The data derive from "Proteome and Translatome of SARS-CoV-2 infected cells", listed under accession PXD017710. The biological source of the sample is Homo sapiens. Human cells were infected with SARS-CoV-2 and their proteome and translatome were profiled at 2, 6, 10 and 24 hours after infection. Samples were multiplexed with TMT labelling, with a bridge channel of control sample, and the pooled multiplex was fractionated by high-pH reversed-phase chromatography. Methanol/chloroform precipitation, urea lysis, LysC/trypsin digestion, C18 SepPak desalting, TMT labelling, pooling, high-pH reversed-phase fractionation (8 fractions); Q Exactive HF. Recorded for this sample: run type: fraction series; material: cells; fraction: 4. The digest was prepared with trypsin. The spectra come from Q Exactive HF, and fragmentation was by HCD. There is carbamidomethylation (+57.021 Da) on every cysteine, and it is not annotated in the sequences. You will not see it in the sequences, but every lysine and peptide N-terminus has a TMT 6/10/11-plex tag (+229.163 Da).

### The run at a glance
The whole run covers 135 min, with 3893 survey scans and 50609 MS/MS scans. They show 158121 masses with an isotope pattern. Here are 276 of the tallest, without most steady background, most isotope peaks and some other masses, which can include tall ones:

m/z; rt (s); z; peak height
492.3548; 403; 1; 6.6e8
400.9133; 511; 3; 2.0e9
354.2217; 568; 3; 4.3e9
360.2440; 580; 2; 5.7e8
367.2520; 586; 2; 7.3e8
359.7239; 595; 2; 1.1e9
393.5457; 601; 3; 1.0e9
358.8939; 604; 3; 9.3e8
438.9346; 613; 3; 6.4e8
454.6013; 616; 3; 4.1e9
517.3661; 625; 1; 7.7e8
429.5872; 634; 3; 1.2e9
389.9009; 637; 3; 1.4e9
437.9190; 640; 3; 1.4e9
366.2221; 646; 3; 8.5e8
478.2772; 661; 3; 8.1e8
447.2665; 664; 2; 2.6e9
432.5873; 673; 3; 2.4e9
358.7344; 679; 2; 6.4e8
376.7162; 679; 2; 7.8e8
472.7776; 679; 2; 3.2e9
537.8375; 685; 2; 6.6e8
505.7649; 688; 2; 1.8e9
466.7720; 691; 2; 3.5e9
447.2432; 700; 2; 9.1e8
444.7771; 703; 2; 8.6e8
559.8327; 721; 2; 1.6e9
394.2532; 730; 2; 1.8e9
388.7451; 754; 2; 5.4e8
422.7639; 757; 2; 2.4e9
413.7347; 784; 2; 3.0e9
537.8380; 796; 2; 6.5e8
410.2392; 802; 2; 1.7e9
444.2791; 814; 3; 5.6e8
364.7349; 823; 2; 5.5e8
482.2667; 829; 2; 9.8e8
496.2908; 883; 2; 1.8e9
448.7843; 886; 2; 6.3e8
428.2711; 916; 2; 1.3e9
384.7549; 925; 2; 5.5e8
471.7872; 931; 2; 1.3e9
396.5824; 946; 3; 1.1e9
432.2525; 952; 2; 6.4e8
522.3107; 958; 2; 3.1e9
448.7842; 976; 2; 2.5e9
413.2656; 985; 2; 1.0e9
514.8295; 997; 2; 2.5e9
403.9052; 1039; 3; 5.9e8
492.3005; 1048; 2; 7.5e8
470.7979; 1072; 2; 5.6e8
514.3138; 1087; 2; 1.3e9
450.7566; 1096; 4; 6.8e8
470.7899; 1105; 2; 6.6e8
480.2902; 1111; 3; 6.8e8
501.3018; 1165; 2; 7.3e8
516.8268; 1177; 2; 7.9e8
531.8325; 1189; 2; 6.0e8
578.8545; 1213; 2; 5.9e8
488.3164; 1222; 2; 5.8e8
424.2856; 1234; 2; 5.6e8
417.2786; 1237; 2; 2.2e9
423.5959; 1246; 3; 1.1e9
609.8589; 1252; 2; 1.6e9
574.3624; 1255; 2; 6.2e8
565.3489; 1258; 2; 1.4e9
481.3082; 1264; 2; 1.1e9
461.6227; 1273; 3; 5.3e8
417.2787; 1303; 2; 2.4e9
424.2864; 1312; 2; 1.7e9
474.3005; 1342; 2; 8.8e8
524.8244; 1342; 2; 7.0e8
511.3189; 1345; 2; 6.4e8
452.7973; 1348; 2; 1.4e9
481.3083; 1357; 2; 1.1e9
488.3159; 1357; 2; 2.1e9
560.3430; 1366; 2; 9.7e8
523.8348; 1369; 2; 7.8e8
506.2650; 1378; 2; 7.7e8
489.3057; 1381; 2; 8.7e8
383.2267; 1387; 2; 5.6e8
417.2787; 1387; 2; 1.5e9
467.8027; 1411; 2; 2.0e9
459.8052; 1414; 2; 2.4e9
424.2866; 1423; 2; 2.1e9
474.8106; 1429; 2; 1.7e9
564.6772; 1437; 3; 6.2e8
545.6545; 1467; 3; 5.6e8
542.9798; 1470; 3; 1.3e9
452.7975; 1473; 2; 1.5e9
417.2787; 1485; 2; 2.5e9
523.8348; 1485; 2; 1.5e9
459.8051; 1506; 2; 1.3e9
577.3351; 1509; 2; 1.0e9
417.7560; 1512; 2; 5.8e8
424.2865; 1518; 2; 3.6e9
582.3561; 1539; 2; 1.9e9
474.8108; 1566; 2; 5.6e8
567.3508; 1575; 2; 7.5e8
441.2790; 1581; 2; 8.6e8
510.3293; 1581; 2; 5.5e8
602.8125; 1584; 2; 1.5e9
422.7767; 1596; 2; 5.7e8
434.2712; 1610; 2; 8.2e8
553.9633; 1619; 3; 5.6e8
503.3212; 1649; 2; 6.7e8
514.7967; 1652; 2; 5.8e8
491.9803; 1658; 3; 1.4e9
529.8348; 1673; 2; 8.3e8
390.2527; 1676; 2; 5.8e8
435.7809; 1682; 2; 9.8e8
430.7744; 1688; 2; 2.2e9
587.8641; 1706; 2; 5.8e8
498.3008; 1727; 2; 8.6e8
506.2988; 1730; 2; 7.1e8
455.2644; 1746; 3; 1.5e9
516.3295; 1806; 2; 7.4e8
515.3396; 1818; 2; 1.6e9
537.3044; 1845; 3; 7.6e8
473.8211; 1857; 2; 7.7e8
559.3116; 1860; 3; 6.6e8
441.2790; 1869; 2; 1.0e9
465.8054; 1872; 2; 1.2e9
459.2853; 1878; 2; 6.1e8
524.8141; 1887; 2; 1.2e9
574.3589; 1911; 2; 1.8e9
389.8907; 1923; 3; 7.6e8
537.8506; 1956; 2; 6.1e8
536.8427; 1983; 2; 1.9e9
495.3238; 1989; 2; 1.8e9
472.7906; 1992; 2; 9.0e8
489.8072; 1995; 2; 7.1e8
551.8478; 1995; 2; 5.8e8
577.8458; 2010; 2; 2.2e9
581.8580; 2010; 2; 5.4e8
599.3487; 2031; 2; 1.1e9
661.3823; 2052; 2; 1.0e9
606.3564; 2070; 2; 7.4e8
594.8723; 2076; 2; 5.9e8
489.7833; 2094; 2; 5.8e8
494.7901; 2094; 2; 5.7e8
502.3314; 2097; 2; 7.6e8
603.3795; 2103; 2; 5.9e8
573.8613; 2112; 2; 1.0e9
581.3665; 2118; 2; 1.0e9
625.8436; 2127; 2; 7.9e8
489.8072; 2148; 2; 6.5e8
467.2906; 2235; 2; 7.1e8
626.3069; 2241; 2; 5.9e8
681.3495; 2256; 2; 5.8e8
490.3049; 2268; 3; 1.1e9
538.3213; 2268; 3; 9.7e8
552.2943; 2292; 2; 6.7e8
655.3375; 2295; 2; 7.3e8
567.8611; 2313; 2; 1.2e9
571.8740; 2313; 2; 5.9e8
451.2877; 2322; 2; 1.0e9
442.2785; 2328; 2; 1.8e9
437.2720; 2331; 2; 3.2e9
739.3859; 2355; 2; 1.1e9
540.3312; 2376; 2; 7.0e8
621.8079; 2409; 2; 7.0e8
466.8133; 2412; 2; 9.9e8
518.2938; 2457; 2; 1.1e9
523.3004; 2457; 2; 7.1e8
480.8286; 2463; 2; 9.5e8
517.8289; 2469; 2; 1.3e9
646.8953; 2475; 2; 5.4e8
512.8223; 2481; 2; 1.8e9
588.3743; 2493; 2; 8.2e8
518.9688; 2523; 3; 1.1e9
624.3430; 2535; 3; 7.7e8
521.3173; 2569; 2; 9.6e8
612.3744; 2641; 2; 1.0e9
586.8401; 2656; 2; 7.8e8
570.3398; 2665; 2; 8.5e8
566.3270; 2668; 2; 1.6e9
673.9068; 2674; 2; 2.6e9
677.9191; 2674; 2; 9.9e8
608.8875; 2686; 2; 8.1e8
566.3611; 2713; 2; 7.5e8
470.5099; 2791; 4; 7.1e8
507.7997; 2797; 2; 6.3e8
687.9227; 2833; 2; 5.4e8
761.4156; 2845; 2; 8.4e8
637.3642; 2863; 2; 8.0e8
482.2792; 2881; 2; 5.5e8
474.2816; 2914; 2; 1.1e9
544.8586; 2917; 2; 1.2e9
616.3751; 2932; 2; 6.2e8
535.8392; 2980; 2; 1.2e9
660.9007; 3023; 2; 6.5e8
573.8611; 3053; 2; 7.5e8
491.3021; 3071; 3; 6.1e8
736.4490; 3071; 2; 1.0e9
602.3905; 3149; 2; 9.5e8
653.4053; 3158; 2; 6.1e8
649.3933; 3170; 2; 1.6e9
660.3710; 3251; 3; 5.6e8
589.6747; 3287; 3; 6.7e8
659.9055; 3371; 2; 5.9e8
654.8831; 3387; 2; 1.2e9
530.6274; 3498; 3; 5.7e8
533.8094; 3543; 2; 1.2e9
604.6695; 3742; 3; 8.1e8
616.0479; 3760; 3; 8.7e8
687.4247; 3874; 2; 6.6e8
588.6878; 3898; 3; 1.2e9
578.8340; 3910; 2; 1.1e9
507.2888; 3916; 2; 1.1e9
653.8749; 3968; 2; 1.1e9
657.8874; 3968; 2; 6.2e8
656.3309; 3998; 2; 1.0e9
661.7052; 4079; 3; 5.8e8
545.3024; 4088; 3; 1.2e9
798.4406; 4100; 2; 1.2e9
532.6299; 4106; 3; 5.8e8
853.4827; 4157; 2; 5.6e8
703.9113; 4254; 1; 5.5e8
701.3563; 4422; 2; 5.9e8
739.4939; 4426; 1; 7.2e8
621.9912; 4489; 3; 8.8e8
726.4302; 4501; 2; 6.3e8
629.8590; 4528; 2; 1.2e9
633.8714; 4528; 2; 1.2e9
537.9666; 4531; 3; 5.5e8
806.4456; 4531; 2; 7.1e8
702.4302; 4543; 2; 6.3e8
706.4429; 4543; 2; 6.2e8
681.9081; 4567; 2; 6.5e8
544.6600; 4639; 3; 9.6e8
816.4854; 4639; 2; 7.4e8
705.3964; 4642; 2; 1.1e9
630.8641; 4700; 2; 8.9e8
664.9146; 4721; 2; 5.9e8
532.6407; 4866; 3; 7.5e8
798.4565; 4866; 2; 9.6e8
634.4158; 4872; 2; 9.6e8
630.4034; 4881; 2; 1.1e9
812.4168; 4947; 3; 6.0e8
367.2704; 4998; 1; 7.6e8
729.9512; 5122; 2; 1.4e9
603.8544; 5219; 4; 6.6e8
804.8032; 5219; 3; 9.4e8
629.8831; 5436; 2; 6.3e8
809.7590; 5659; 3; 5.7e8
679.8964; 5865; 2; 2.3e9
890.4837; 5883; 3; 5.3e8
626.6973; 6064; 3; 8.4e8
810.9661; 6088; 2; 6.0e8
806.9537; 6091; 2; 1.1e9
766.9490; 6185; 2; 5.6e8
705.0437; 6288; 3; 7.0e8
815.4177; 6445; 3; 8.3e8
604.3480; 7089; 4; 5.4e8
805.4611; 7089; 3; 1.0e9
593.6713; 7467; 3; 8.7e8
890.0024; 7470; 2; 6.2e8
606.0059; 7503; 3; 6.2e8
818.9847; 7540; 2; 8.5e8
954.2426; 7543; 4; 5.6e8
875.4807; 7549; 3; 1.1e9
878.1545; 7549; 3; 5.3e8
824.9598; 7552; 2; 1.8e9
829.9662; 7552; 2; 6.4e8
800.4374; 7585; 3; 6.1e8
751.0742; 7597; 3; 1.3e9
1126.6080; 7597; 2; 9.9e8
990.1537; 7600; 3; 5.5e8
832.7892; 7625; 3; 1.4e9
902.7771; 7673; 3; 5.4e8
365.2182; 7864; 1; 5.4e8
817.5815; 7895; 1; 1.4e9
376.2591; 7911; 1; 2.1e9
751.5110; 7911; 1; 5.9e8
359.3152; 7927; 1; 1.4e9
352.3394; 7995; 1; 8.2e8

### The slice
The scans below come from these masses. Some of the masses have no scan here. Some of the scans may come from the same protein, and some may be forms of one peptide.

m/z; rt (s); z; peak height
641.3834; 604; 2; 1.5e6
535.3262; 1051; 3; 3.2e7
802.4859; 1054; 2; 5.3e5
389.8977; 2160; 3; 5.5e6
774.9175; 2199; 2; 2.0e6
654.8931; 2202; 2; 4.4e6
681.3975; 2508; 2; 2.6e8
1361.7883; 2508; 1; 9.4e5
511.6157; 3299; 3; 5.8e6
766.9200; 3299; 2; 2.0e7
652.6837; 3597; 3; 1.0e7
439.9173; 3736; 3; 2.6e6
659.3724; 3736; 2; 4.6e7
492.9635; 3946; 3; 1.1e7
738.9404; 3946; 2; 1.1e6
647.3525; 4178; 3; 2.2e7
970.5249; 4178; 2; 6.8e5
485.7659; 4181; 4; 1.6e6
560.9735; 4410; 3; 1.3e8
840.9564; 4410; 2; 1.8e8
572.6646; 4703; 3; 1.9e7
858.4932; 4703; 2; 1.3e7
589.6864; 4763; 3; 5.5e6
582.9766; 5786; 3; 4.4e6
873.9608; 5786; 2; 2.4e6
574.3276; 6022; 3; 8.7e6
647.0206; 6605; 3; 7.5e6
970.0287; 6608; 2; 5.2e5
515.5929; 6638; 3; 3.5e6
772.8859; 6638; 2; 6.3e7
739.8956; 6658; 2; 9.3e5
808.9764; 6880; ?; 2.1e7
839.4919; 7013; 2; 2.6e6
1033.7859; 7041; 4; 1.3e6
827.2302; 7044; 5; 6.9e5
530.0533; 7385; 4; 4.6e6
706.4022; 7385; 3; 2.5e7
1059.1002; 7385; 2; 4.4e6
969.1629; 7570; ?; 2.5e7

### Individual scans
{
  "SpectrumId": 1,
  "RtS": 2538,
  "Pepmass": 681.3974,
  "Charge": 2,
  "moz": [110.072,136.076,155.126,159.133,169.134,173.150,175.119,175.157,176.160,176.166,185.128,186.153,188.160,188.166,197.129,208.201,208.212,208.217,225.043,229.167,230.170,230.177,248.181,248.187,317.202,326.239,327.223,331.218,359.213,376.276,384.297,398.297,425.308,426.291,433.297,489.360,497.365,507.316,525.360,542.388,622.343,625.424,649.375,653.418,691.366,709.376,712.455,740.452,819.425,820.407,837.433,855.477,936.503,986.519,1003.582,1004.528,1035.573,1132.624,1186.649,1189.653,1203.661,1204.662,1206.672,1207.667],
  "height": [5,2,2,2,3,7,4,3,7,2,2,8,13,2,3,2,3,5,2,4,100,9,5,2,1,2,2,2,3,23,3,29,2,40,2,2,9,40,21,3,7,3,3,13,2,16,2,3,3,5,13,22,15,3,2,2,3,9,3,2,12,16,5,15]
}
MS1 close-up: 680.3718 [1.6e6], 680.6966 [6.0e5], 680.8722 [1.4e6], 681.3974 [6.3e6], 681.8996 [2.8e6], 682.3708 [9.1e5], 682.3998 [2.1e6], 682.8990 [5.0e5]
Annotation:
376.276	y1
507.316	y2
622.343	y3
709.376	y4
837.433	y5
936.503	y6
1035.573	y7
327.223	b1
426.291	b2
525.360	b3
653.418	b4
740.452	b5
855.477	b6
986.519	b7
691.366	y4-18
819.425	y5-18
820.407	y5-17
398.297	a2
497.365	a3
625.424	a4
712.455	a5
230.170	whole tag
Sequences that fit:
1. PVVQSDMK (prob. 0.99)
From: Heat shock 70 kDa protein 1A (HSPA1A, P0DMV8)

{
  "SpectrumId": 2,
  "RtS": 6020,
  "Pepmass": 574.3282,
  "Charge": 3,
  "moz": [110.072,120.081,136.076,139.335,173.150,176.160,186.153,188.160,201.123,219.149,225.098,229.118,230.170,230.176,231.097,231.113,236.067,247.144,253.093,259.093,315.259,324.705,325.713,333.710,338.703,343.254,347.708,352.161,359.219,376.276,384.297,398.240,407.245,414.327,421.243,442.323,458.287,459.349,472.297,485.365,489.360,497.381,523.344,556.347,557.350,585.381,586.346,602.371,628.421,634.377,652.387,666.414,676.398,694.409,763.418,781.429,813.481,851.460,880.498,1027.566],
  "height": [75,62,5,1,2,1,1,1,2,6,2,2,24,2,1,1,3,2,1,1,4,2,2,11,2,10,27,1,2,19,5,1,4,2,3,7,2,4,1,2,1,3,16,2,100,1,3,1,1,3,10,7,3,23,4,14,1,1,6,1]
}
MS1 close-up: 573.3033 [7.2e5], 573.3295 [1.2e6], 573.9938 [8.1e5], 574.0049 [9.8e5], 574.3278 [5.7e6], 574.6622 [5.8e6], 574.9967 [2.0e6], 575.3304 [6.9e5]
Annotation:
376.276	y1
523.344	y2
652.387	y3
781.429	y4
880.498	y5
1027.566	y6
343.254	b1
442.323	b2
557.350	b3
694.409	b4
347.708	b4^2
421.243	b5^2
634.377	y3-18
763.418	y4-18
676.398	b4-18
338.703	b4-18^2
315.259	a1
414.327	a2
666.414	a4
201.123	internal VE-28
219.149	internal FV-28
225.098	internal N[Deamidated]H-28
229.118	internal VE
231.097	internal EE-28
247.144	internal FV
253.093	internal N[Deamidated]H
259.093	internal EE
352.161	internal VN[Deamidated]H
110.072	imm(H)
120.081	imm(F)
230.170	whole tag
Sequences that fit:
1. LVN[Deamidated]HFVEEFK (prob. 0.99)
From: Heat shock 70 kDa protein 1A (HSPA1A, P0DMV8)

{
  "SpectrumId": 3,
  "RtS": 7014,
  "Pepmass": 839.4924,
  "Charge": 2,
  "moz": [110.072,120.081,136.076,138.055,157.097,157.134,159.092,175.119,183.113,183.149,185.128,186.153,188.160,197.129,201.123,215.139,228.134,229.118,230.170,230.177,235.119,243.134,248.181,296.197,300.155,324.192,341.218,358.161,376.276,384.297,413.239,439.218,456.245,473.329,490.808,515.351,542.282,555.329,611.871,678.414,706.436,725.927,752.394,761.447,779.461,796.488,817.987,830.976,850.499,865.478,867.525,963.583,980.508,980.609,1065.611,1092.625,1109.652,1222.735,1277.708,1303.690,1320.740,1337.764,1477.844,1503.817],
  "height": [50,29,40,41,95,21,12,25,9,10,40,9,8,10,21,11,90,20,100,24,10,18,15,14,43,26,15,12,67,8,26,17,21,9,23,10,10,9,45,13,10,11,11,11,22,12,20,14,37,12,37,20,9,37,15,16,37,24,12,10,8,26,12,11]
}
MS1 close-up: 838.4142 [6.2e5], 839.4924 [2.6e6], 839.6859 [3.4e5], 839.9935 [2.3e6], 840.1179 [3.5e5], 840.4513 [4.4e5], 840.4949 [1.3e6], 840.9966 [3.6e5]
Annotation: -
Sequences that fit: no confident match

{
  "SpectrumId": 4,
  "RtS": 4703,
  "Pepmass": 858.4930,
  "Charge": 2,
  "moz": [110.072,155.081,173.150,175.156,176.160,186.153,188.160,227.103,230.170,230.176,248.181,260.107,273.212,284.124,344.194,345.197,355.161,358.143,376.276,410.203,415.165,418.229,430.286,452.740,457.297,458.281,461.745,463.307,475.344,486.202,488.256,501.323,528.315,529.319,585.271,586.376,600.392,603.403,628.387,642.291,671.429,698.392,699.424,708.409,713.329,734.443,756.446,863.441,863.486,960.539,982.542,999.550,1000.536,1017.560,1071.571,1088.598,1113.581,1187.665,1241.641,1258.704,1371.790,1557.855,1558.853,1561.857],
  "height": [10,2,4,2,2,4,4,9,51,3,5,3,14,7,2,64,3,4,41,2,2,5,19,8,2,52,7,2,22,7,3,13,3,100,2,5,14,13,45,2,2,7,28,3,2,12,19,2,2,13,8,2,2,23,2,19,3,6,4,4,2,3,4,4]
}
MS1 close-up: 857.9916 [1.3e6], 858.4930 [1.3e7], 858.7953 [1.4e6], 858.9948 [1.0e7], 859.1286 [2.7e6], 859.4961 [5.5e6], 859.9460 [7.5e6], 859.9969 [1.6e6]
Annotation:
376.276	y1
475.344	y2
603.403	y3
734.443	y4
863.486	y5
960.539	y6
1017.560	y7
1088.598	y8
1187.665	y9
1258.704	y10
1371.790	y11
345.197	b1
458.281	b2
529.319	b3
628.387	b4
699.424	b5
756.446	b6
982.542	b8
1113.581	b9
1241.641	b10
586.376	y3-17
999.550	y7-18
1000.536	y7-17
1071.571	y8-17
430.286	a2
501.323	a3
600.392	a4
671.429	a5
155.081	internal GP
227.103	internal PE
260.107	internal MQ
284.124	internal GPE
355.161	internal AGPE
358.143	internal PEM
415.165	internal GPEM
486.202	internal PEMQ
585.271	internal PEMQV
230.170	whole tag
Sequences that fit:
1. DLAVAGPEMQVK (prob. 0.99)
From: Major vault protein (MVP, Q14764)

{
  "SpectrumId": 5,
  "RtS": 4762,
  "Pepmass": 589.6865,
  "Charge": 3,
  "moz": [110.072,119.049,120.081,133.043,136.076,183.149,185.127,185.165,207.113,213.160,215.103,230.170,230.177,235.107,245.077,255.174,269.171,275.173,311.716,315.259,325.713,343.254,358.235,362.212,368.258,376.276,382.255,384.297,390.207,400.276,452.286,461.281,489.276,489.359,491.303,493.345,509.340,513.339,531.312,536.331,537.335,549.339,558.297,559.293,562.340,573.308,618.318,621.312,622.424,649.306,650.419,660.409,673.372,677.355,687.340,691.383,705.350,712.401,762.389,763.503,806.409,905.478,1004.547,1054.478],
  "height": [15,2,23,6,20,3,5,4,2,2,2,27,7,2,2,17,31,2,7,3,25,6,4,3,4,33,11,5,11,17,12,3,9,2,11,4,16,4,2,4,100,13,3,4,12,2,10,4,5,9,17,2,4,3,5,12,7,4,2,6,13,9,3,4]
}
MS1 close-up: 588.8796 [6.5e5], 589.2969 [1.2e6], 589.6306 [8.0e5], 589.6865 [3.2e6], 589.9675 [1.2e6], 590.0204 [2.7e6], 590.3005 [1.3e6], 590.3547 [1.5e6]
Annotation:
376.276	y1
491.303	y2
562.340	y3
691.383	y4
806.409	y5
905.478	y6
1004.547	y7
343.254	b1
400.276	b2
537.335	b3
269.171	b3^2
650.419	b4
325.713	b4^2
763.503	b5
382.255	b5^2
673.372	y4-18
315.259	a1
509.340	a3
622.424	a4
185.165	internal LV-28
213.160	internal LV
215.103	internal VD
245.077	internal DE
110.072	imm(H)
230.170	whole tag
Sequences that fit:
1. LGHILVVDEADK (prob. 0.99)
From: von Willebrand factor A domain-containing protein 8 (VWA8, A3KMH1)

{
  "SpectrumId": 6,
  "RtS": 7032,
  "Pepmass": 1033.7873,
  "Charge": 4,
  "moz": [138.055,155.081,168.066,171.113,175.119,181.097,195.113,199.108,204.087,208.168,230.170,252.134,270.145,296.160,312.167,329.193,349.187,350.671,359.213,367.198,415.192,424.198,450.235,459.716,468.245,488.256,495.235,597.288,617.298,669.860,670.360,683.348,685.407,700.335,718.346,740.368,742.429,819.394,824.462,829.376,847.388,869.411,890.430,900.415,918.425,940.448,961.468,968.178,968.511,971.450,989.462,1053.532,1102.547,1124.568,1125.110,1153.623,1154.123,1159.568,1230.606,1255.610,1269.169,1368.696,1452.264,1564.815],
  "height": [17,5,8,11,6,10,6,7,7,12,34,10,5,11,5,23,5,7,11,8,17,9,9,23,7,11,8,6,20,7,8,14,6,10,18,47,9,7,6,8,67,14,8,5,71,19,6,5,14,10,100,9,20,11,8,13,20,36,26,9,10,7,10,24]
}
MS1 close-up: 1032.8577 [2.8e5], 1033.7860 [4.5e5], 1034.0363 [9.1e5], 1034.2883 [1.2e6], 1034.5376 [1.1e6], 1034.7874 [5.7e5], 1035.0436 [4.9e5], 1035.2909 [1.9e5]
Annotation:
175.119	y1
329.193	y3
683.348	y7
740.368	y8
869.411	y9
940.448	y10
1053.532	y11
1124.568	y12
1255.610	y13
1368.696	y14
1564.815	y16
1125.110	y20^2
1153.623	y21^2
968.178	y27^3
359.213	b1
488.256	b2
617.298	b3
718.346	b4
847.388	b5
918.425	b6
989.462	b7
1102.547	b8
1159.568	b9
1230.606	b10
312.167	y3-17
700.335	b4-18
829.376	b5-18
900.415	b6-18
971.450	b7-18
819.394	a5
890.430	a6
961.468	a7
155.081	internal GP
171.113	internal IG
181.097	internal PT-18
195.113	internal PP
199.108	internal PT
252.134	internal PTA-18
270.145	internal PTA
296.160	internal PPT
367.198	internal APPT
468.245	internal PPTAT
597.288	internal PPTATE
685.407	internal PETK
230.170	whole tag
968.511	y27^3 iso1
1154.123	y21^2 iso1
Sequences that fit:
1. EEETEAAIGAPPTATEGPETKPVLMALAEGPGAEGPR (prob. 0.99)
From: Transcription intermediary factor 1-beta (TRIM28, Q13263)

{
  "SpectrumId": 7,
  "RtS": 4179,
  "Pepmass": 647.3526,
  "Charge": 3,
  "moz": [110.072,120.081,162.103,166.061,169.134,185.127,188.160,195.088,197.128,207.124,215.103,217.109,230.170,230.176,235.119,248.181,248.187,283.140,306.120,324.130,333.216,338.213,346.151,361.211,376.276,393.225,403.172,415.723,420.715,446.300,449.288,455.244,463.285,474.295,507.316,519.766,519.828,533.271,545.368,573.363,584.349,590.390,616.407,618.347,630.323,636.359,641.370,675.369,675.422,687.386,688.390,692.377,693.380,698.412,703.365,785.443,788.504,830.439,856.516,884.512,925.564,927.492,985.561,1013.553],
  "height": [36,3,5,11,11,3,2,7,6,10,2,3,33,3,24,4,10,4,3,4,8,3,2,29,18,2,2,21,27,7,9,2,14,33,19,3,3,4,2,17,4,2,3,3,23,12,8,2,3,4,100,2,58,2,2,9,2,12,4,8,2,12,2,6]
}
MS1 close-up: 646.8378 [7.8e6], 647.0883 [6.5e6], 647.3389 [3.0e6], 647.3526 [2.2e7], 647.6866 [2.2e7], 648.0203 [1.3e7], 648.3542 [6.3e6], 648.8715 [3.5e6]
Annotation:
376.276	y1
507.316	y2
636.359	y3
693.380	y4
830.439	y5
415.723	y5^2
927.492	y6
361.211	b1
474.295	b2
573.363	b3
688.390	b4
785.443	b5
884.512	b6
1013.553	b7
618.347	y3-18
675.369	y4-18
455.244	y6-18^2
519.766	y7-18^2
333.216	a1
446.300	a2
545.368	a3
856.516	a6
985.561	a7
169.134	internal PV-28
195.088	internal HG
197.128	internal PV
207.124	internal PH-28
215.103	internal VD
235.119	internal PH
306.120	internal HGE-18
324.130	internal HGE
110.072	imm(H)
230.170	whole tag
Sequences that fit:
1. MIVDPVEPHGEMK (prob. 0.99)
From: Transcription intermediary factor 1-beta (TRIM28, Q13263)

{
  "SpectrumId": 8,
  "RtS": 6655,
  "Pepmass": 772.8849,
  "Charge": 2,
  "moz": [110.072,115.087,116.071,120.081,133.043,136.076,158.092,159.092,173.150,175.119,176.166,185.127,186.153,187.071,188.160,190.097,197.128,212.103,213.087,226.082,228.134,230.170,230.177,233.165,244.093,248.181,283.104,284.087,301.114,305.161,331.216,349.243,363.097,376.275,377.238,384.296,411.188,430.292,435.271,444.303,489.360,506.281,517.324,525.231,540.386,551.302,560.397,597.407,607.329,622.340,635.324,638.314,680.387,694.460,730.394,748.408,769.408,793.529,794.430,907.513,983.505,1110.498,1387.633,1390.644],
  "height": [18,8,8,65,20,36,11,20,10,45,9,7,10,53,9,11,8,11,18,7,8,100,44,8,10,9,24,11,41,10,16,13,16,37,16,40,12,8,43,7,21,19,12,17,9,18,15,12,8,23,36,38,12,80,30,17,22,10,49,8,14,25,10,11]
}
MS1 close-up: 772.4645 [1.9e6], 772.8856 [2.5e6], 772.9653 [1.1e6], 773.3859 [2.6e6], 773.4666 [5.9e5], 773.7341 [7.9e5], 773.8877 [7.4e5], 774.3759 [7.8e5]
Annotation:
175.119	y1
435.271	y3
377.238	b1
506.281	b2
635.324	b3
748.408	b4
1110.498	b7
158.092	y1-17
305.161	y2-17
730.394	b4-18
349.243	a1
607.329	a3
363.097	internal CSD
120.081	imm(F)
133.043	imm(C(cam))
230.170	whole tag
Sequences that fit:
1. FEELCSDLFR (prob. 0.99)
From: Heat shock 70 kDa protein 1A (HSPA1A, P0DMV8) (or a close relative)

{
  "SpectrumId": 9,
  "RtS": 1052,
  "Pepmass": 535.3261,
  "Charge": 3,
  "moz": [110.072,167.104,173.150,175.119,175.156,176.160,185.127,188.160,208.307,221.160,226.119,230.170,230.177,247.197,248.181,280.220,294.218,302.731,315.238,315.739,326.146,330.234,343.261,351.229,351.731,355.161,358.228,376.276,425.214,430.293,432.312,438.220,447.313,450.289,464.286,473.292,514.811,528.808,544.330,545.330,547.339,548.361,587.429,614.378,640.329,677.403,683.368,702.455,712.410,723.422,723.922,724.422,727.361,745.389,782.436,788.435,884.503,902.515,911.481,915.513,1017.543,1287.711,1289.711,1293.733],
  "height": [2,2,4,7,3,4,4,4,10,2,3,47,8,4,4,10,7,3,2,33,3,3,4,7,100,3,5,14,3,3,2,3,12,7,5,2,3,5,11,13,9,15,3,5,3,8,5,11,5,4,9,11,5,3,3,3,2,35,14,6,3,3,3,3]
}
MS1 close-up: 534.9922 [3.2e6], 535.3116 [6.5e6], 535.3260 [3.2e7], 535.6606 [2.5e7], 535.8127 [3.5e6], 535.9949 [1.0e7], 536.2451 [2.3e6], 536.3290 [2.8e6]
Annotation:
376.276	y1
447.313	y2
548.361	y3
677.403	y4
902.515	y6
1017.543	y7
587.429	b1
294.218	b1^2
702.455	b2
351.731	b2^2
464.286	b4^2
528.808	b5^2
788.435	y5-17
884.503	y6-18
226.119	internal PQ
355.161	internal PQE
230.170	whole tag
Sequences that fit:
1. KDPQETAK (prob. 0.99)
From: Major vault protein (MVP, Q14764)

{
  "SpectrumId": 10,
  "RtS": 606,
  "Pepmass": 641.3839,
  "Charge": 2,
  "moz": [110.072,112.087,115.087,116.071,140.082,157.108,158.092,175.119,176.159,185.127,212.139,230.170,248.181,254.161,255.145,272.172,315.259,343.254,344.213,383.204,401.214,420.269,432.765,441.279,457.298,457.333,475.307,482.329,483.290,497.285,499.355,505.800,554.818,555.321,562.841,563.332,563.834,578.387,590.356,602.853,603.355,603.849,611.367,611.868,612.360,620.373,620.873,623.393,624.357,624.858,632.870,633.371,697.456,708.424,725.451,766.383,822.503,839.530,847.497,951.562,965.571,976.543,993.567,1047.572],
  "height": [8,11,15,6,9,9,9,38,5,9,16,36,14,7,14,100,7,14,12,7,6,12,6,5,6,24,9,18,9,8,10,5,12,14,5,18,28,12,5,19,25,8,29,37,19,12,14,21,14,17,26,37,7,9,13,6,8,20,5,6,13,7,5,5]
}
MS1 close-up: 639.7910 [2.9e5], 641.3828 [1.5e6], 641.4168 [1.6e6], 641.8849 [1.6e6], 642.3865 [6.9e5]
Annotation:
175.119	y1
272.172	y2
401.214	y3
343.254	b1
499.355	b2
725.451	b4
441.279	b5^2
505.800	b6^2
157.108	y1-18
158.092	y1-17
254.161	y2-18
255.145	y2-17
383.204	y3-18
766.383	y6-17
482.329	b2-17
708.424	b4-17
432.765	b5-17^2
993.567	b6-17
497.285	b6-17^2
315.259	a1
697.456	a4
632.870	precursor-17^2
112.087	imm(R-17)
230.170	whole tag
633.371	precursor-17^2 iso1
Sequences that fit:
1. LRPEREPR (prob. 0.99)
From: Transcription intermediary factor 1-beta (TRIM28, Q13263)

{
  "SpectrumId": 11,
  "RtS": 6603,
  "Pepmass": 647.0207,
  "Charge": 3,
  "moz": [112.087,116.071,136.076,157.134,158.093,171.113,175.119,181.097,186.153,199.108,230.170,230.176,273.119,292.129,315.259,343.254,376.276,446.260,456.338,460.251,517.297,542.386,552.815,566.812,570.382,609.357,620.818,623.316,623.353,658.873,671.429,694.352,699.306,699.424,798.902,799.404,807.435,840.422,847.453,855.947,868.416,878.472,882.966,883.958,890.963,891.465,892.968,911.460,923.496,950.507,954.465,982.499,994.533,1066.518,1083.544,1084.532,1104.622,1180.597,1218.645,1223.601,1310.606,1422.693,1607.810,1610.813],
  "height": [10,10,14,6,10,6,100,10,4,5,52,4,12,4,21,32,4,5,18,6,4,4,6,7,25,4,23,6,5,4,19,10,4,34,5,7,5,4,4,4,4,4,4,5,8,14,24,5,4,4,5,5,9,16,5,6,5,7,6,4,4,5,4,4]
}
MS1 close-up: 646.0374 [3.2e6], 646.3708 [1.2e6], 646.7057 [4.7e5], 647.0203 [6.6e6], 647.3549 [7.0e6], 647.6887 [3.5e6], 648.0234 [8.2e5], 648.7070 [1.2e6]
Annotation:
175.119	y1
460.251	y4
623.316	y5
694.352	y6
807.435	y7
878.472	y8
1218.645	y12
798.902	y15^2
343.254	b1
456.338	b2
570.382	b3
158.093	y1-17
273.119	y2-17
315.259	a1
542.386	a3
171.113	internal GL
181.097	internal PT-18
199.108	internal PT
292.129	internal AYG
112.087	imm(R-17)
136.076	imm(Y)
230.170	whole tag
799.404	y15^2 iso1
Sequences that fit:
1. IINEPTAAAIAYGLDR + a sodium ion in place of a proton (+21.982 Da) (site open) (prob. 0.90)
From: Heat shock 70 kDa protein 1A (HSPA1A, P0DMV8) (or a close relative)

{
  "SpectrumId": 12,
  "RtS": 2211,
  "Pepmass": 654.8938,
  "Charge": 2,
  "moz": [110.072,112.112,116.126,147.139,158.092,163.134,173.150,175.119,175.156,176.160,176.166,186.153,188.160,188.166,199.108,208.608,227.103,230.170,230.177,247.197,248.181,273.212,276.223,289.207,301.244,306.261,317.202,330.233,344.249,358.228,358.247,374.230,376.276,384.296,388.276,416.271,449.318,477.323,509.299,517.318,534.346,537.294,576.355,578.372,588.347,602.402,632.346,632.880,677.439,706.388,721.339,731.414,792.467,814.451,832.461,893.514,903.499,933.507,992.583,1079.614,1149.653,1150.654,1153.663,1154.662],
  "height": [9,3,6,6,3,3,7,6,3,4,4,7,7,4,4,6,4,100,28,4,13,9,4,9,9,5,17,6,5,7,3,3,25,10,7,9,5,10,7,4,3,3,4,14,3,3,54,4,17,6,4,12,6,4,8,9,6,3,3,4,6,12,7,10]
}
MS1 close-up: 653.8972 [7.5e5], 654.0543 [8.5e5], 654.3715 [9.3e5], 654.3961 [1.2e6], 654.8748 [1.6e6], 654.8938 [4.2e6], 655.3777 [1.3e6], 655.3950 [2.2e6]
Annotation:
376.276	y1
477.323	y2
578.372	y3
677.439	y4
792.467	y5
893.514	y6
992.583	y7
317.202	b1
416.271	b2
517.318	b3
632.346	b4
731.414	b5
832.461	b6
933.507	b7
814.451	b6-18
289.207	a1
388.276	a2
230.170	whole tag
Sequences that fit:
1. SVTDVTTK (prob. 0.99)
From: DnaJ homolog subfamily C member 1 (DNAJC1, Q96KC8)

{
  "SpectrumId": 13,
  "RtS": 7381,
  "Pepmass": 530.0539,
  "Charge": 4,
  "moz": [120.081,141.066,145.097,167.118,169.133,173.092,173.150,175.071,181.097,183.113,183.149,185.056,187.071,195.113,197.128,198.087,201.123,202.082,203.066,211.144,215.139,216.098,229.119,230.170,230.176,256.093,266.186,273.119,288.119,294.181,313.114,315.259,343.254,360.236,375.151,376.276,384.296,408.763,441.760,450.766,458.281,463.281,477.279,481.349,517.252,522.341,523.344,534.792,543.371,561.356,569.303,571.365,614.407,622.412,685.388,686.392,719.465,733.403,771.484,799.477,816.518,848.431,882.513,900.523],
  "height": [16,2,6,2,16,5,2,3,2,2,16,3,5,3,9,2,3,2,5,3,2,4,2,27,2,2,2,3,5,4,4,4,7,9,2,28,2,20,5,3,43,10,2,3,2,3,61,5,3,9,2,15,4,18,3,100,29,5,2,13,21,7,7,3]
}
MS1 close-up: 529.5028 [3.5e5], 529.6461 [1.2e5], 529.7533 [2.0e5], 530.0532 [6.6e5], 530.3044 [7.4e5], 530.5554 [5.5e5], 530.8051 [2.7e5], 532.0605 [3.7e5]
Annotation:
376.276	y1
523.344	y2
622.412	y3
719.465	y4
360.236	y4^2
816.518	y5
408.763	y5^2
343.254	b1
458.281	b2
571.365	b3
686.392	b4
799.477	b5
900.523	b6
882.513	b6-18
315.259	a1
543.371	a3
771.484	a5
145.097	internal TA-28
167.118	internal PP-28
169.133	internal PV-28
173.092	internal TA
175.071	internal DS-28
185.056	internal DS-18
187.071	internal AD
195.113	internal PP
197.128	internal PV
198.087	internal SQ-18
201.123	internal DL-28
203.066	internal DS
215.139	internal LT
216.098	internal SQ
229.119	internal DL
288.119	internal TAD
294.181	internal PPV
375.151	internal TADS
120.081	imm(F)
230.170	whole tag
Sequences that fit:
1. LDLDLTADSQPPVFK (prob. 0.99)
From: Transcription intermediary factor 1-beta (TRIM28, Q13263)

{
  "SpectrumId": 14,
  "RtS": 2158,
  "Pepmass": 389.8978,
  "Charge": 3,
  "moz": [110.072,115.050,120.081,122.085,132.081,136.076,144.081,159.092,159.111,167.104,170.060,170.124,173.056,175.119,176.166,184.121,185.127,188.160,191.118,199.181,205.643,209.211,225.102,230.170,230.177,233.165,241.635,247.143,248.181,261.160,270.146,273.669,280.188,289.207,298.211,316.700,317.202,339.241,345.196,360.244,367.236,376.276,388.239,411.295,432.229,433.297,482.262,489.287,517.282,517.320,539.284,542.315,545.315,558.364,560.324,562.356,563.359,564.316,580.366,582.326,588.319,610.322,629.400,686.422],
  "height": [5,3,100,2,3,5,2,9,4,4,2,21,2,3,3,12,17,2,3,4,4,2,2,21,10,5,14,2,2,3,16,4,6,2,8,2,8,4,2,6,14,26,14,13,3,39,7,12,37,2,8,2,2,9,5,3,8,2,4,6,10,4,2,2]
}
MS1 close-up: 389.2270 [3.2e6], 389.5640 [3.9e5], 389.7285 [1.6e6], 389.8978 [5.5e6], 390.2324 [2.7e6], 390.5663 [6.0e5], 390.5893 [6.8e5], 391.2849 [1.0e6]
Annotation:
376.276	y1
433.297	y2
580.366	y3
317.202	b1
388.239	b2
517.282	b3
588.319	b4
562.356	y3-18
289.207	a1
360.244	a2
489.287	a3
560.324	a4
120.081	imm(F)
230.170	whole tag
Sequences that fit:
1. SAEAFGK (prob. 0.98)
From: Transcription intermediary factor 1-beta (TRIM28, Q13263)

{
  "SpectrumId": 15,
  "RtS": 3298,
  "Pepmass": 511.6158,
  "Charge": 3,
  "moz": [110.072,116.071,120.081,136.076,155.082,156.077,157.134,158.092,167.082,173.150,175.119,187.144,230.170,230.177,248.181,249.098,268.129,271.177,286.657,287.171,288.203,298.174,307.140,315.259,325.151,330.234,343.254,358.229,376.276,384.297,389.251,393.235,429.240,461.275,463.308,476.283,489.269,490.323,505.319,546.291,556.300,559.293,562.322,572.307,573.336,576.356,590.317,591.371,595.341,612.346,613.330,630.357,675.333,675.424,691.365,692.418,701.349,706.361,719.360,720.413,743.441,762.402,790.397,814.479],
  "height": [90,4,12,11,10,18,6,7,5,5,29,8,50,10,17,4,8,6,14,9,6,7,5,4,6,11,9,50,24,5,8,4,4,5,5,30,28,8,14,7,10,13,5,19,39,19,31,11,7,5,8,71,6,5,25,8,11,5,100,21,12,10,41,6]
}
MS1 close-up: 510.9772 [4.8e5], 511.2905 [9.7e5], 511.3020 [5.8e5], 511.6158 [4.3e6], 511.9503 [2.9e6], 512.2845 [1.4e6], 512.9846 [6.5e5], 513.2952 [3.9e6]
Annotation:
175.119	y1
288.203	y2
389.251	y3
476.283	y4
573.336	y5
287.171	y5^2
630.357	y6
743.441	y7
814.479	y8
358.229	b1
489.269	b2
590.317	b3
719.360	b4
790.397	b5
158.092	y1-17
271.177	y2-17
612.346	y6-18
613.330	y6-17
572.307	b3-18
701.349	b4-18
330.234	a1
461.275	a2
562.322	a3
691.365	a4
762.402	a5
155.082	internal GP
230.170	whole tag
Sequences that fit:
1. QMTEAIGPSTIR (prob. 0.99)
From: Major vault protein (MVP, Q14764)

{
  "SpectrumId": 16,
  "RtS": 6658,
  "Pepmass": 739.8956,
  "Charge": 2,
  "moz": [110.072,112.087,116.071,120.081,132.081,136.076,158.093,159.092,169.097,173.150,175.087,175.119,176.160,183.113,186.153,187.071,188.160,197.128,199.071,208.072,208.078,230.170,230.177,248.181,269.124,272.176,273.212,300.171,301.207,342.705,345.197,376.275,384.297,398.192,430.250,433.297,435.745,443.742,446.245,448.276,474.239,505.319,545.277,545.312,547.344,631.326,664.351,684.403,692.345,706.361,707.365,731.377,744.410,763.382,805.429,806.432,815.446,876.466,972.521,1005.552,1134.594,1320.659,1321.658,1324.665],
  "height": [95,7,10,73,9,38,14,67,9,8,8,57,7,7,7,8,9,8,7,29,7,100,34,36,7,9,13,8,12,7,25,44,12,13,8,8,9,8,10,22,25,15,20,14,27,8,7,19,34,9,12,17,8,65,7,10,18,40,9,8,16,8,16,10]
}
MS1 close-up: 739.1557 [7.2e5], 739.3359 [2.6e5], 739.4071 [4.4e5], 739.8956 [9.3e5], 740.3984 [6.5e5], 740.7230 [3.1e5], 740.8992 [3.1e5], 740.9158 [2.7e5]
Annotation:
175.119	y1
1005.552	y8
1134.594	y9
345.197	b1
474.239	b2
545.277	b3
692.345	b4
763.382	b5
876.466	b6
158.093	y1-17
446.245	a2
664.351	a4
731.377	precursor-17^2
112.087	imm(R-17)
120.081	imm(F)
159.092	imm(W)
230.170	whole tag
Sequences that fit:
1. DEAFALWIER (prob. 0.99)
From: Methylenetetrahydrofolate reductase (NADPH) (MTHFR, P42898)

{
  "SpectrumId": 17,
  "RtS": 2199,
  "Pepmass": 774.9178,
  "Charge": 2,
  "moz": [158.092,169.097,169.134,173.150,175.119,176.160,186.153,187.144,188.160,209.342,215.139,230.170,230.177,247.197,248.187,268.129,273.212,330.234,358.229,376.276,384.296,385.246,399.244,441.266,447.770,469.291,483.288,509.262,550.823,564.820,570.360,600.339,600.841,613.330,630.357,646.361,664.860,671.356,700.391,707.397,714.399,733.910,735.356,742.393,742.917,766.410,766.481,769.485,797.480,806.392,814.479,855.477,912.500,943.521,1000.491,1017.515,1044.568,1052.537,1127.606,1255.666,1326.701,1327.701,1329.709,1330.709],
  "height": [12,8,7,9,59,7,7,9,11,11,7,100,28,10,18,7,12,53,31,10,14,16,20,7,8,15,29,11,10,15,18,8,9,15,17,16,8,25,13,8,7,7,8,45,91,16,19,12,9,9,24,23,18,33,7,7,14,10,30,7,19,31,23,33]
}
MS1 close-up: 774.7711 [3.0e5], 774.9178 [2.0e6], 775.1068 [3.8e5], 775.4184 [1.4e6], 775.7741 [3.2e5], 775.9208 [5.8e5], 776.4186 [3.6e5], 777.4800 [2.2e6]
Compared with scan 15, the neutral mass is about 16.00 Da heavier. The peaks in common include scan 15's b1, y1, y6 and y8. Shifted by that mass: that scan's b4 to 735.356, b5 to 806.392.
Annotation:
175.119	y1
630.357	y6
814.479	y8
943.521	y9
1044.568	y10
358.229	b1
735.356	b4
806.392	b5
158.092	y1-17
613.330	y6-17
1127.606	y11-64
441.266	b2-64
671.356	b4-64
742.393	b5-64
855.477	b6-64
912.500	b7-64
330.234	a1
742.917	precursor-64^2
766.410	precursor-17^2
230.170	whole tag
Sequences that fit:
1. QM[Oxidation]TEAIGPSTIR (prob. 0.99)
From: Major vault protein (MVP, Q14764)

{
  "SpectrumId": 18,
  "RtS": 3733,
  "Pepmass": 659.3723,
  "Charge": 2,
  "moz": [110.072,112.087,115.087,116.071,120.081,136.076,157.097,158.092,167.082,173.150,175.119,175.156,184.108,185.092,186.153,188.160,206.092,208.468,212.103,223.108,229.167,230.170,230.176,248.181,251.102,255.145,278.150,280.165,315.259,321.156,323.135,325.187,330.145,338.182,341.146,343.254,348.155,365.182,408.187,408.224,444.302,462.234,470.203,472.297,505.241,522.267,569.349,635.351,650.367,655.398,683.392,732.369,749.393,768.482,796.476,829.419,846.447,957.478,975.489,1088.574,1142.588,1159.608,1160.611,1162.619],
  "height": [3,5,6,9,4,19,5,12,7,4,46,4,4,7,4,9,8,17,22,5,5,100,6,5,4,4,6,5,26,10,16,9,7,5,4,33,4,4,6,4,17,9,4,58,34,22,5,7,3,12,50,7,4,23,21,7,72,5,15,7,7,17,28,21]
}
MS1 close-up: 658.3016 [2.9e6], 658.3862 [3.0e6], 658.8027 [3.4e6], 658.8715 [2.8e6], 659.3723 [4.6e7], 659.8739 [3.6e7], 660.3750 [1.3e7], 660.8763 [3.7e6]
Annotation:
175.119	y1
338.182	y2
522.267	y4
635.351	y5
749.393	y6
846.447	y7
975.489	y8
343.254	b1
472.297	b2
569.349	b3
683.392	b4
796.476	b5
158.092	y1-17
321.156	y2-17
408.187	y3-17
505.241	y4-17
732.369	y6-17
829.419	y7-17
957.478	y8-18
315.259	a1
444.302	a2
655.398	a4
768.482	a5
650.367	precursor-18^2
157.097	internal PS-28
167.082	internal PS-18
184.108	internal PN-28
185.092	internal PS
212.103	internal PN
223.108	internal SY-28
251.102	internal SY
323.135	internal EPN-18
325.187	internal PNL
330.145	internal PSY-18
341.146	internal EPN
348.155	internal PSY
112.087	imm(R-17)
136.076	imm(Y)
230.170	whole tag
Sequences that fit:
1. IEPNLPSYR (prob. 0.99)
From: Dipeptidyl peptidase 4 (DPP4, P27487)

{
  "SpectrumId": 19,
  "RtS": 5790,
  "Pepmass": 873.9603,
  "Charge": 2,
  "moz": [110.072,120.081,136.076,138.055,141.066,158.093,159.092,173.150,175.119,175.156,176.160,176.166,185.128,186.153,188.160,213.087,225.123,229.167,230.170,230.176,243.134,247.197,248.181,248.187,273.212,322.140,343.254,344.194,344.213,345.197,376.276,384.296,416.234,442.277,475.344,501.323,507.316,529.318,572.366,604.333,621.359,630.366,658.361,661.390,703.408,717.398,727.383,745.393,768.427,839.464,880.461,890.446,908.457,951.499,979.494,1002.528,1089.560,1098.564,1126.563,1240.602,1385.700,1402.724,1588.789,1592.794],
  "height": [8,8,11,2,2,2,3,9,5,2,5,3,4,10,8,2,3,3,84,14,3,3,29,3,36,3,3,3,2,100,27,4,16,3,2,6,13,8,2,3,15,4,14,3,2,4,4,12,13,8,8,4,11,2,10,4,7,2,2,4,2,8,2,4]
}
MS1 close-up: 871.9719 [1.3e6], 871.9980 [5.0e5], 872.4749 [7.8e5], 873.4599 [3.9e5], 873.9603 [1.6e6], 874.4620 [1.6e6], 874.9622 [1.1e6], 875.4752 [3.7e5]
Annotation:
376.276	y1
507.316	y2
621.359	y3
768.427	y4
839.464	y5
1002.528	y6
1089.560	y7
1402.724	y10
345.197	b1
416.234	b2
529.318	b3
658.361	b4
745.393	b5
908.457	b6
979.494	b7
1126.563	b8
1240.602	b9
604.333	y3-17
1385.700	y10-17
727.383	b5-18
890.446	b6-18
501.323	a3
630.366	a4
717.398	a5
880.461	a6
951.499	a7
1098.564	a8
185.128	internal AL
225.123	internal LE-18
243.134	internal LE
322.140	internal SYA
120.081	imm(F)
136.076	imm(Y)
230.170	whole tag
Sequences that fit:
1. N[Deamidated]ALESYAFNMK (prob. 0.99)
From: Heat shock 70 kDa protein 1A (HSPA1A, P0DMV8) (or a close relative)

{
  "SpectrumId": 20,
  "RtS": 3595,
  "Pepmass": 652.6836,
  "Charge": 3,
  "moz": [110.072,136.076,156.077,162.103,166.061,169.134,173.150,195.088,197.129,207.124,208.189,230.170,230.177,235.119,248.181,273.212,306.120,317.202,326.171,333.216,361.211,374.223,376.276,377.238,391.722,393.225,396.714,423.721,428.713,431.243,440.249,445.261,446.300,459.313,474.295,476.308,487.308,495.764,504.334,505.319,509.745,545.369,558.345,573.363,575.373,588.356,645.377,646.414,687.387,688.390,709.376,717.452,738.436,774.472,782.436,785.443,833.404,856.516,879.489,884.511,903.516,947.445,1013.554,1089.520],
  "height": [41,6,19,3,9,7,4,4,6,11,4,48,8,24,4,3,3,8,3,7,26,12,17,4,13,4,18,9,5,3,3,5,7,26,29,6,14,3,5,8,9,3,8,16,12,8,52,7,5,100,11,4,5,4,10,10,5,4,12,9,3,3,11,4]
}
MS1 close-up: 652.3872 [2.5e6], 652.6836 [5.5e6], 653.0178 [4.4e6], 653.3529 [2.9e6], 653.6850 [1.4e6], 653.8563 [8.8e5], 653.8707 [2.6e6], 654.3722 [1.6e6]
Relative to scan 7, this peptide measures about 15.99 Da heavier. Recurring here: that scan's b1, b2, b3, b4, b5, b6, b7 and y1. Moved by the same mass, divided by the ion's charge: that scan's y4 to 709.376, y5^2 to 423.721.
Annotation:
376.276	y1
709.376	y4
423.721	y5^2
361.211	b1
474.295	b2
573.363	b3
688.390	b4
785.443	b5
884.511	b6
1013.554	b7
459.313	y2-64
588.356	y3-64
645.377	y4-64
782.436	y5-64
391.722	y5-64^2
879.489	y6-64
333.216	a1
446.300	a2
545.369	a3
856.516	a6
326.171	internal PVE
110.072	imm(H)
230.170	whole tag
Sequences that fit:
1. MIVDPVEPHGEM[Oxidation]K (prob. 0.95)
2. MIVDPVEPHGM[Oxidation]EK (prob. 0.05)
From: Transcription intermediary factor 1-beta (TRIM28, Q13263)

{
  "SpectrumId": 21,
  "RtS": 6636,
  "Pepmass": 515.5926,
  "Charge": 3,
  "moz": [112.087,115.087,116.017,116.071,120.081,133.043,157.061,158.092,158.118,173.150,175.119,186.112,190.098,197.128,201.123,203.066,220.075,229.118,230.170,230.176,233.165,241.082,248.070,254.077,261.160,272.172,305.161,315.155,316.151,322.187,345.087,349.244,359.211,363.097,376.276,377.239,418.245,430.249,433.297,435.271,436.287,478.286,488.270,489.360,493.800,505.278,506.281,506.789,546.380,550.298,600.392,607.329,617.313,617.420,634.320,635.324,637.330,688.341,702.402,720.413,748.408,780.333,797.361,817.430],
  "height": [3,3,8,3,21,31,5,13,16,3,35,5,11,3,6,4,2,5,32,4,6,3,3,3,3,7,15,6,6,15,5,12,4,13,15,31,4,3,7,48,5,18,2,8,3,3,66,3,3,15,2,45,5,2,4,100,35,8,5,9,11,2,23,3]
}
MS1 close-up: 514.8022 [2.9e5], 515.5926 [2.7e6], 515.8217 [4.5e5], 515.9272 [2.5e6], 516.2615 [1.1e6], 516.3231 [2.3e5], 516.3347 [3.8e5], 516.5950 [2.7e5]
Same neutral mass as scan 8, in a different charge state and at about the same time. Shared peaks include that scan's b1, b2, b3, b4, y1 and y3.
Annotation:
175.119	y1
322.187	y2
435.271	y3
550.298	y4
637.330	y5
797.361	y6
377.239	b1
506.281	b2
635.324	b3
748.408	b4
158.092	y1-17
305.161	y2-17
418.245	y3-17
780.333	y6-17
488.270	b2-18
617.313	b3-18
349.244	a1
478.286	a2
607.329	a3
720.413	a4
201.123	internal DL-28
203.066	internal SD
220.075	internal CS-28
229.118	internal DL
233.165	internal LF-28
248.070	internal CS
261.160	internal LF
316.151	internal SDL
345.087	internal CSD-18
363.097	internal CSD
112.087	imm(R-17)
120.081	imm(F)
133.043	imm(C(cam))
230.170	whole tag
Sequences that fit:
1. FEELCSDLFR (prob. 0.99)
From: Heat shock 70 kDa protein 1A (HSPA1A, P0DMV8) (or a close relative)

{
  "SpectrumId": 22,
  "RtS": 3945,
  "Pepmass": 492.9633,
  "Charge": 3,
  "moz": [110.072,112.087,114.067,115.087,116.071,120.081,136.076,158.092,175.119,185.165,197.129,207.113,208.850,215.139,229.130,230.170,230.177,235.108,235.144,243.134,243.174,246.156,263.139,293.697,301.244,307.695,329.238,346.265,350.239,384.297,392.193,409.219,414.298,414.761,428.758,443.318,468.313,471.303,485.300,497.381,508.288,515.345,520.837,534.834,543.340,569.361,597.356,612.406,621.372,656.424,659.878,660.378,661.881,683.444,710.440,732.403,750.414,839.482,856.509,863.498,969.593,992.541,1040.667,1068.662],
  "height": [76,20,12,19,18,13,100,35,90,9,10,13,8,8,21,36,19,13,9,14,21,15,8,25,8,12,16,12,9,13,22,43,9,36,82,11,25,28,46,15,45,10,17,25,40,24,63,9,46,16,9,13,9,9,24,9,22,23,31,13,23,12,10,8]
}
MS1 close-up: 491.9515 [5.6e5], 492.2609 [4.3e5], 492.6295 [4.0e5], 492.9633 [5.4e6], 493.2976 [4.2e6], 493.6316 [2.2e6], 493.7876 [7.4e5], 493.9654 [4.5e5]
Annotation:
175.119	y1
246.156	y2
409.219	y3
508.288	y4
621.372	y5
750.414	y6
863.498	y7
992.541	y8
329.238	b1
243.174	b2^2
307.695	b3^2
856.509	b5
428.758	b5^2
969.593	b6
485.300	b6^2
1068.662	b7
534.834	b7^2
158.092	y1-17
229.130	y2-17
392.193	y3-17
732.403	y6-18
468.313	b2-17
597.356	b3-17
710.440	b4-17
839.482	b5-17
301.244	a1
1040.667	a7
207.113	internal YA-28
215.139	internal EL-28
235.108	internal YA
235.144	internal VY-28
243.134	internal EL
263.139	internal VY
112.087	imm(R-17)
136.076	imm(Y)
230.170	whole tag
Sequences that fit:
1. VRELELVYAR (prob. 0.99)
From: Major vault protein (MVP, Q14764)

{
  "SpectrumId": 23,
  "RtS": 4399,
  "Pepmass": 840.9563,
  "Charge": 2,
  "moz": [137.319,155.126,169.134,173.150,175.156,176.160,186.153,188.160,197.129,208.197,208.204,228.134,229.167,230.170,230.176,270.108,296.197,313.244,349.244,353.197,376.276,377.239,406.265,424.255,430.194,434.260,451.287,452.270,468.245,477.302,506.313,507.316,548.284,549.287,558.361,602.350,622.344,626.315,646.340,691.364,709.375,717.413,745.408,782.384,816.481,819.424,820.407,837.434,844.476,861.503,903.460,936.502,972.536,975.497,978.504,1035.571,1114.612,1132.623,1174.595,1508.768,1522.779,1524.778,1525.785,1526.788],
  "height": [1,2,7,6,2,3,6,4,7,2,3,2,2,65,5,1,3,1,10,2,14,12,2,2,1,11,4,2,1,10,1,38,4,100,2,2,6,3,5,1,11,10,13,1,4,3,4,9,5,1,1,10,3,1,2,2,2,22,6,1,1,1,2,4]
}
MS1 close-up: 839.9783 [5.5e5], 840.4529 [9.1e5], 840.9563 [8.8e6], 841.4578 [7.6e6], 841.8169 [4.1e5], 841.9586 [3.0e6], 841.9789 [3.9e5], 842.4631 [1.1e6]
Relative to scan 1, this peptide measures about 319.12 Da heavier. Shared peaks include that scan's y1, y2, y3, y4, y5, y6 and y7. Moved by the same mass: scan 1's b1 to 646.340 (b4 here), b2 to 745.408 (b5 here), b3 to 844.476 (b6 here), b4 to 972.536 (b7 here), b6 to 1174.595 (b9 here).
Annotation:
376.276	y1
507.316	y2
622.344	y3
709.375	y4
837.434	y5
936.502	y6
1035.571	y7
1132.623	y8
377.239	b1
434.260	b2
549.287	b3
646.340	b4
745.408	b5
844.476	b6
972.536	b7
1174.595	b9
691.364	y4-18
819.424	y5-18
820.407	y5-17
1114.612	y8-18
349.244	a1
406.265	a2
717.413	a5
816.481	a6
169.134	internal PV-28
197.129	internal PV
228.134	internal VQ
270.108	internal GDP
296.197	internal PVV
424.255	internal PVVQ
430.194	internal VQSD
626.315	internal PVVQSD
230.170	whole tag
Sequences that fit:
1. FGDPVVQSDMK (prob. 0.99)
From: Heat shock 70 kDa protein 1A (HSPA1A, P0DMV8)

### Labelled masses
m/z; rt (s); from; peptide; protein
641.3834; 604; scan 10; LRPEREPR; TRIM28
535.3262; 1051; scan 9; KDPQETAK; MVP
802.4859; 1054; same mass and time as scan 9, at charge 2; KDPQETAK; MVP
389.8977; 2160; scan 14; SAEAFGK; TRIM28
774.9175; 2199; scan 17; QM[Oxidation]TEAIGPSTIR; MVP
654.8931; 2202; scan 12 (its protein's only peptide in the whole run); SVTDVTTK; DNAJC1 (rests on one peptide)
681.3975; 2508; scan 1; PVVQSDMK; HSPA1A
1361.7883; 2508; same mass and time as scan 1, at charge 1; PVVQSDMK; HSPA1A
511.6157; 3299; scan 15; QMTEAIGPSTIR; MVP
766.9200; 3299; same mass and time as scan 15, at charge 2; QMTEAIGPSTIR; MVP
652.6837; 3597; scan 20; MIVDPVEPHGEM[Oxidation]K; TRIM28
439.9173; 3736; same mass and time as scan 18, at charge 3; IEPNLPSYR; DPP4
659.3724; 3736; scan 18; IEPNLPSYR; DPP4
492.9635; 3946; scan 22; VRELELVYAR; MVP
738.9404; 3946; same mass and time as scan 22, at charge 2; VRELELVYAR; MVP
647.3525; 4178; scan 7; MIVDPVEPHGEMK; TRIM28
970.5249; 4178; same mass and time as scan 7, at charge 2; MIVDPVEPHGEMK; TRIM28
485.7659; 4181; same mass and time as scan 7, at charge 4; MIVDPVEPHGEMK; TRIM28
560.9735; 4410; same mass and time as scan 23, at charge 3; FGDPVVQSDMK; HSPA1A
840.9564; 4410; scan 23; FGDPVVQSDMK; HSPA1A
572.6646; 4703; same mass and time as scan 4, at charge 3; DLAVAGPEMQVK; MVP
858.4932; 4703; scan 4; DLAVAGPEMQVK; MVP
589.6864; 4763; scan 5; LGHILVVDEADK; VWA8
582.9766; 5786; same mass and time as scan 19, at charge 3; N[Deamidated]ALESYAFNMK; HSPA1A (or a close relative)
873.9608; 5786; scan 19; N[Deamidated]ALESYAFNMK; HSPA1A (or a close relative)
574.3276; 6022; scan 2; LVN[Deamidated]HFVEEFK; HSPA1A
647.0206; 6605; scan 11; IINEPTAAAIAYGLDR with a sodium ion in place of a proton (+21.982 Da) (unlocalised); HSPA1A (or a close relative)
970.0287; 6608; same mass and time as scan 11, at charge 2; IINEPTAAAIAYGLDR with a sodium ion in place of a proton (+21.982 Da) (unlocalised); HSPA1A (or a close relative)
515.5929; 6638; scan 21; FEELCSDLFR; HSPA1A (or a close relative)
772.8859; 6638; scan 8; FEELCSDLFR; HSPA1A (or a close relative)
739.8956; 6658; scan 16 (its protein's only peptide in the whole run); DEAFALWIER; MTHFR (rests on one peptide)
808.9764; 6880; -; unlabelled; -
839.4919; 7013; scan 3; unlabelled; -
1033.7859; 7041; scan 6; EEETEAAIGAPPTATEGPETKPVLMALAEGPGAEGPR; TRIM28
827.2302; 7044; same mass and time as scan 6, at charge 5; EEETEAAIGAPPTATEGPETKPVLMALAEGPGAEGPR; TRIM28
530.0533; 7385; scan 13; LDLDLTADSQPPVFK; TRIM28
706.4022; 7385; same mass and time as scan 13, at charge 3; LDLDLTADSQPPVFK; TRIM28
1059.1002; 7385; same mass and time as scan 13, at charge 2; LDLDLTADSQPPVFK; TRIM28
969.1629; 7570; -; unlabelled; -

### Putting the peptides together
- Scans 1, 2, 8, 11, 19, 21 and 23: 6 peptides of Heat shock 70 kDa protein 1A (HSPA1A, P0DMV8). These scans cover residues 78-88, 172-187, 237-246, 302-311 and 540-550 of its 641 residues. 3 of the peptides could also come from a close relative.
- Scans 4, 9, 15, 17 and 22: 4 peptides of Major vault protein (MVP, Q14764). These scans cover residues 553-560, 765-774 and 797-820 of its 893 residues.
- Scans 6, 7, 10, 13, 14 and 20: 5 peptides of Transcription intermediary factor 1-beta (TRIM28, Q13263). These scans cover residues 72-79, 378-390, 401-407, 493-507 and 555-591 of its 835 residues.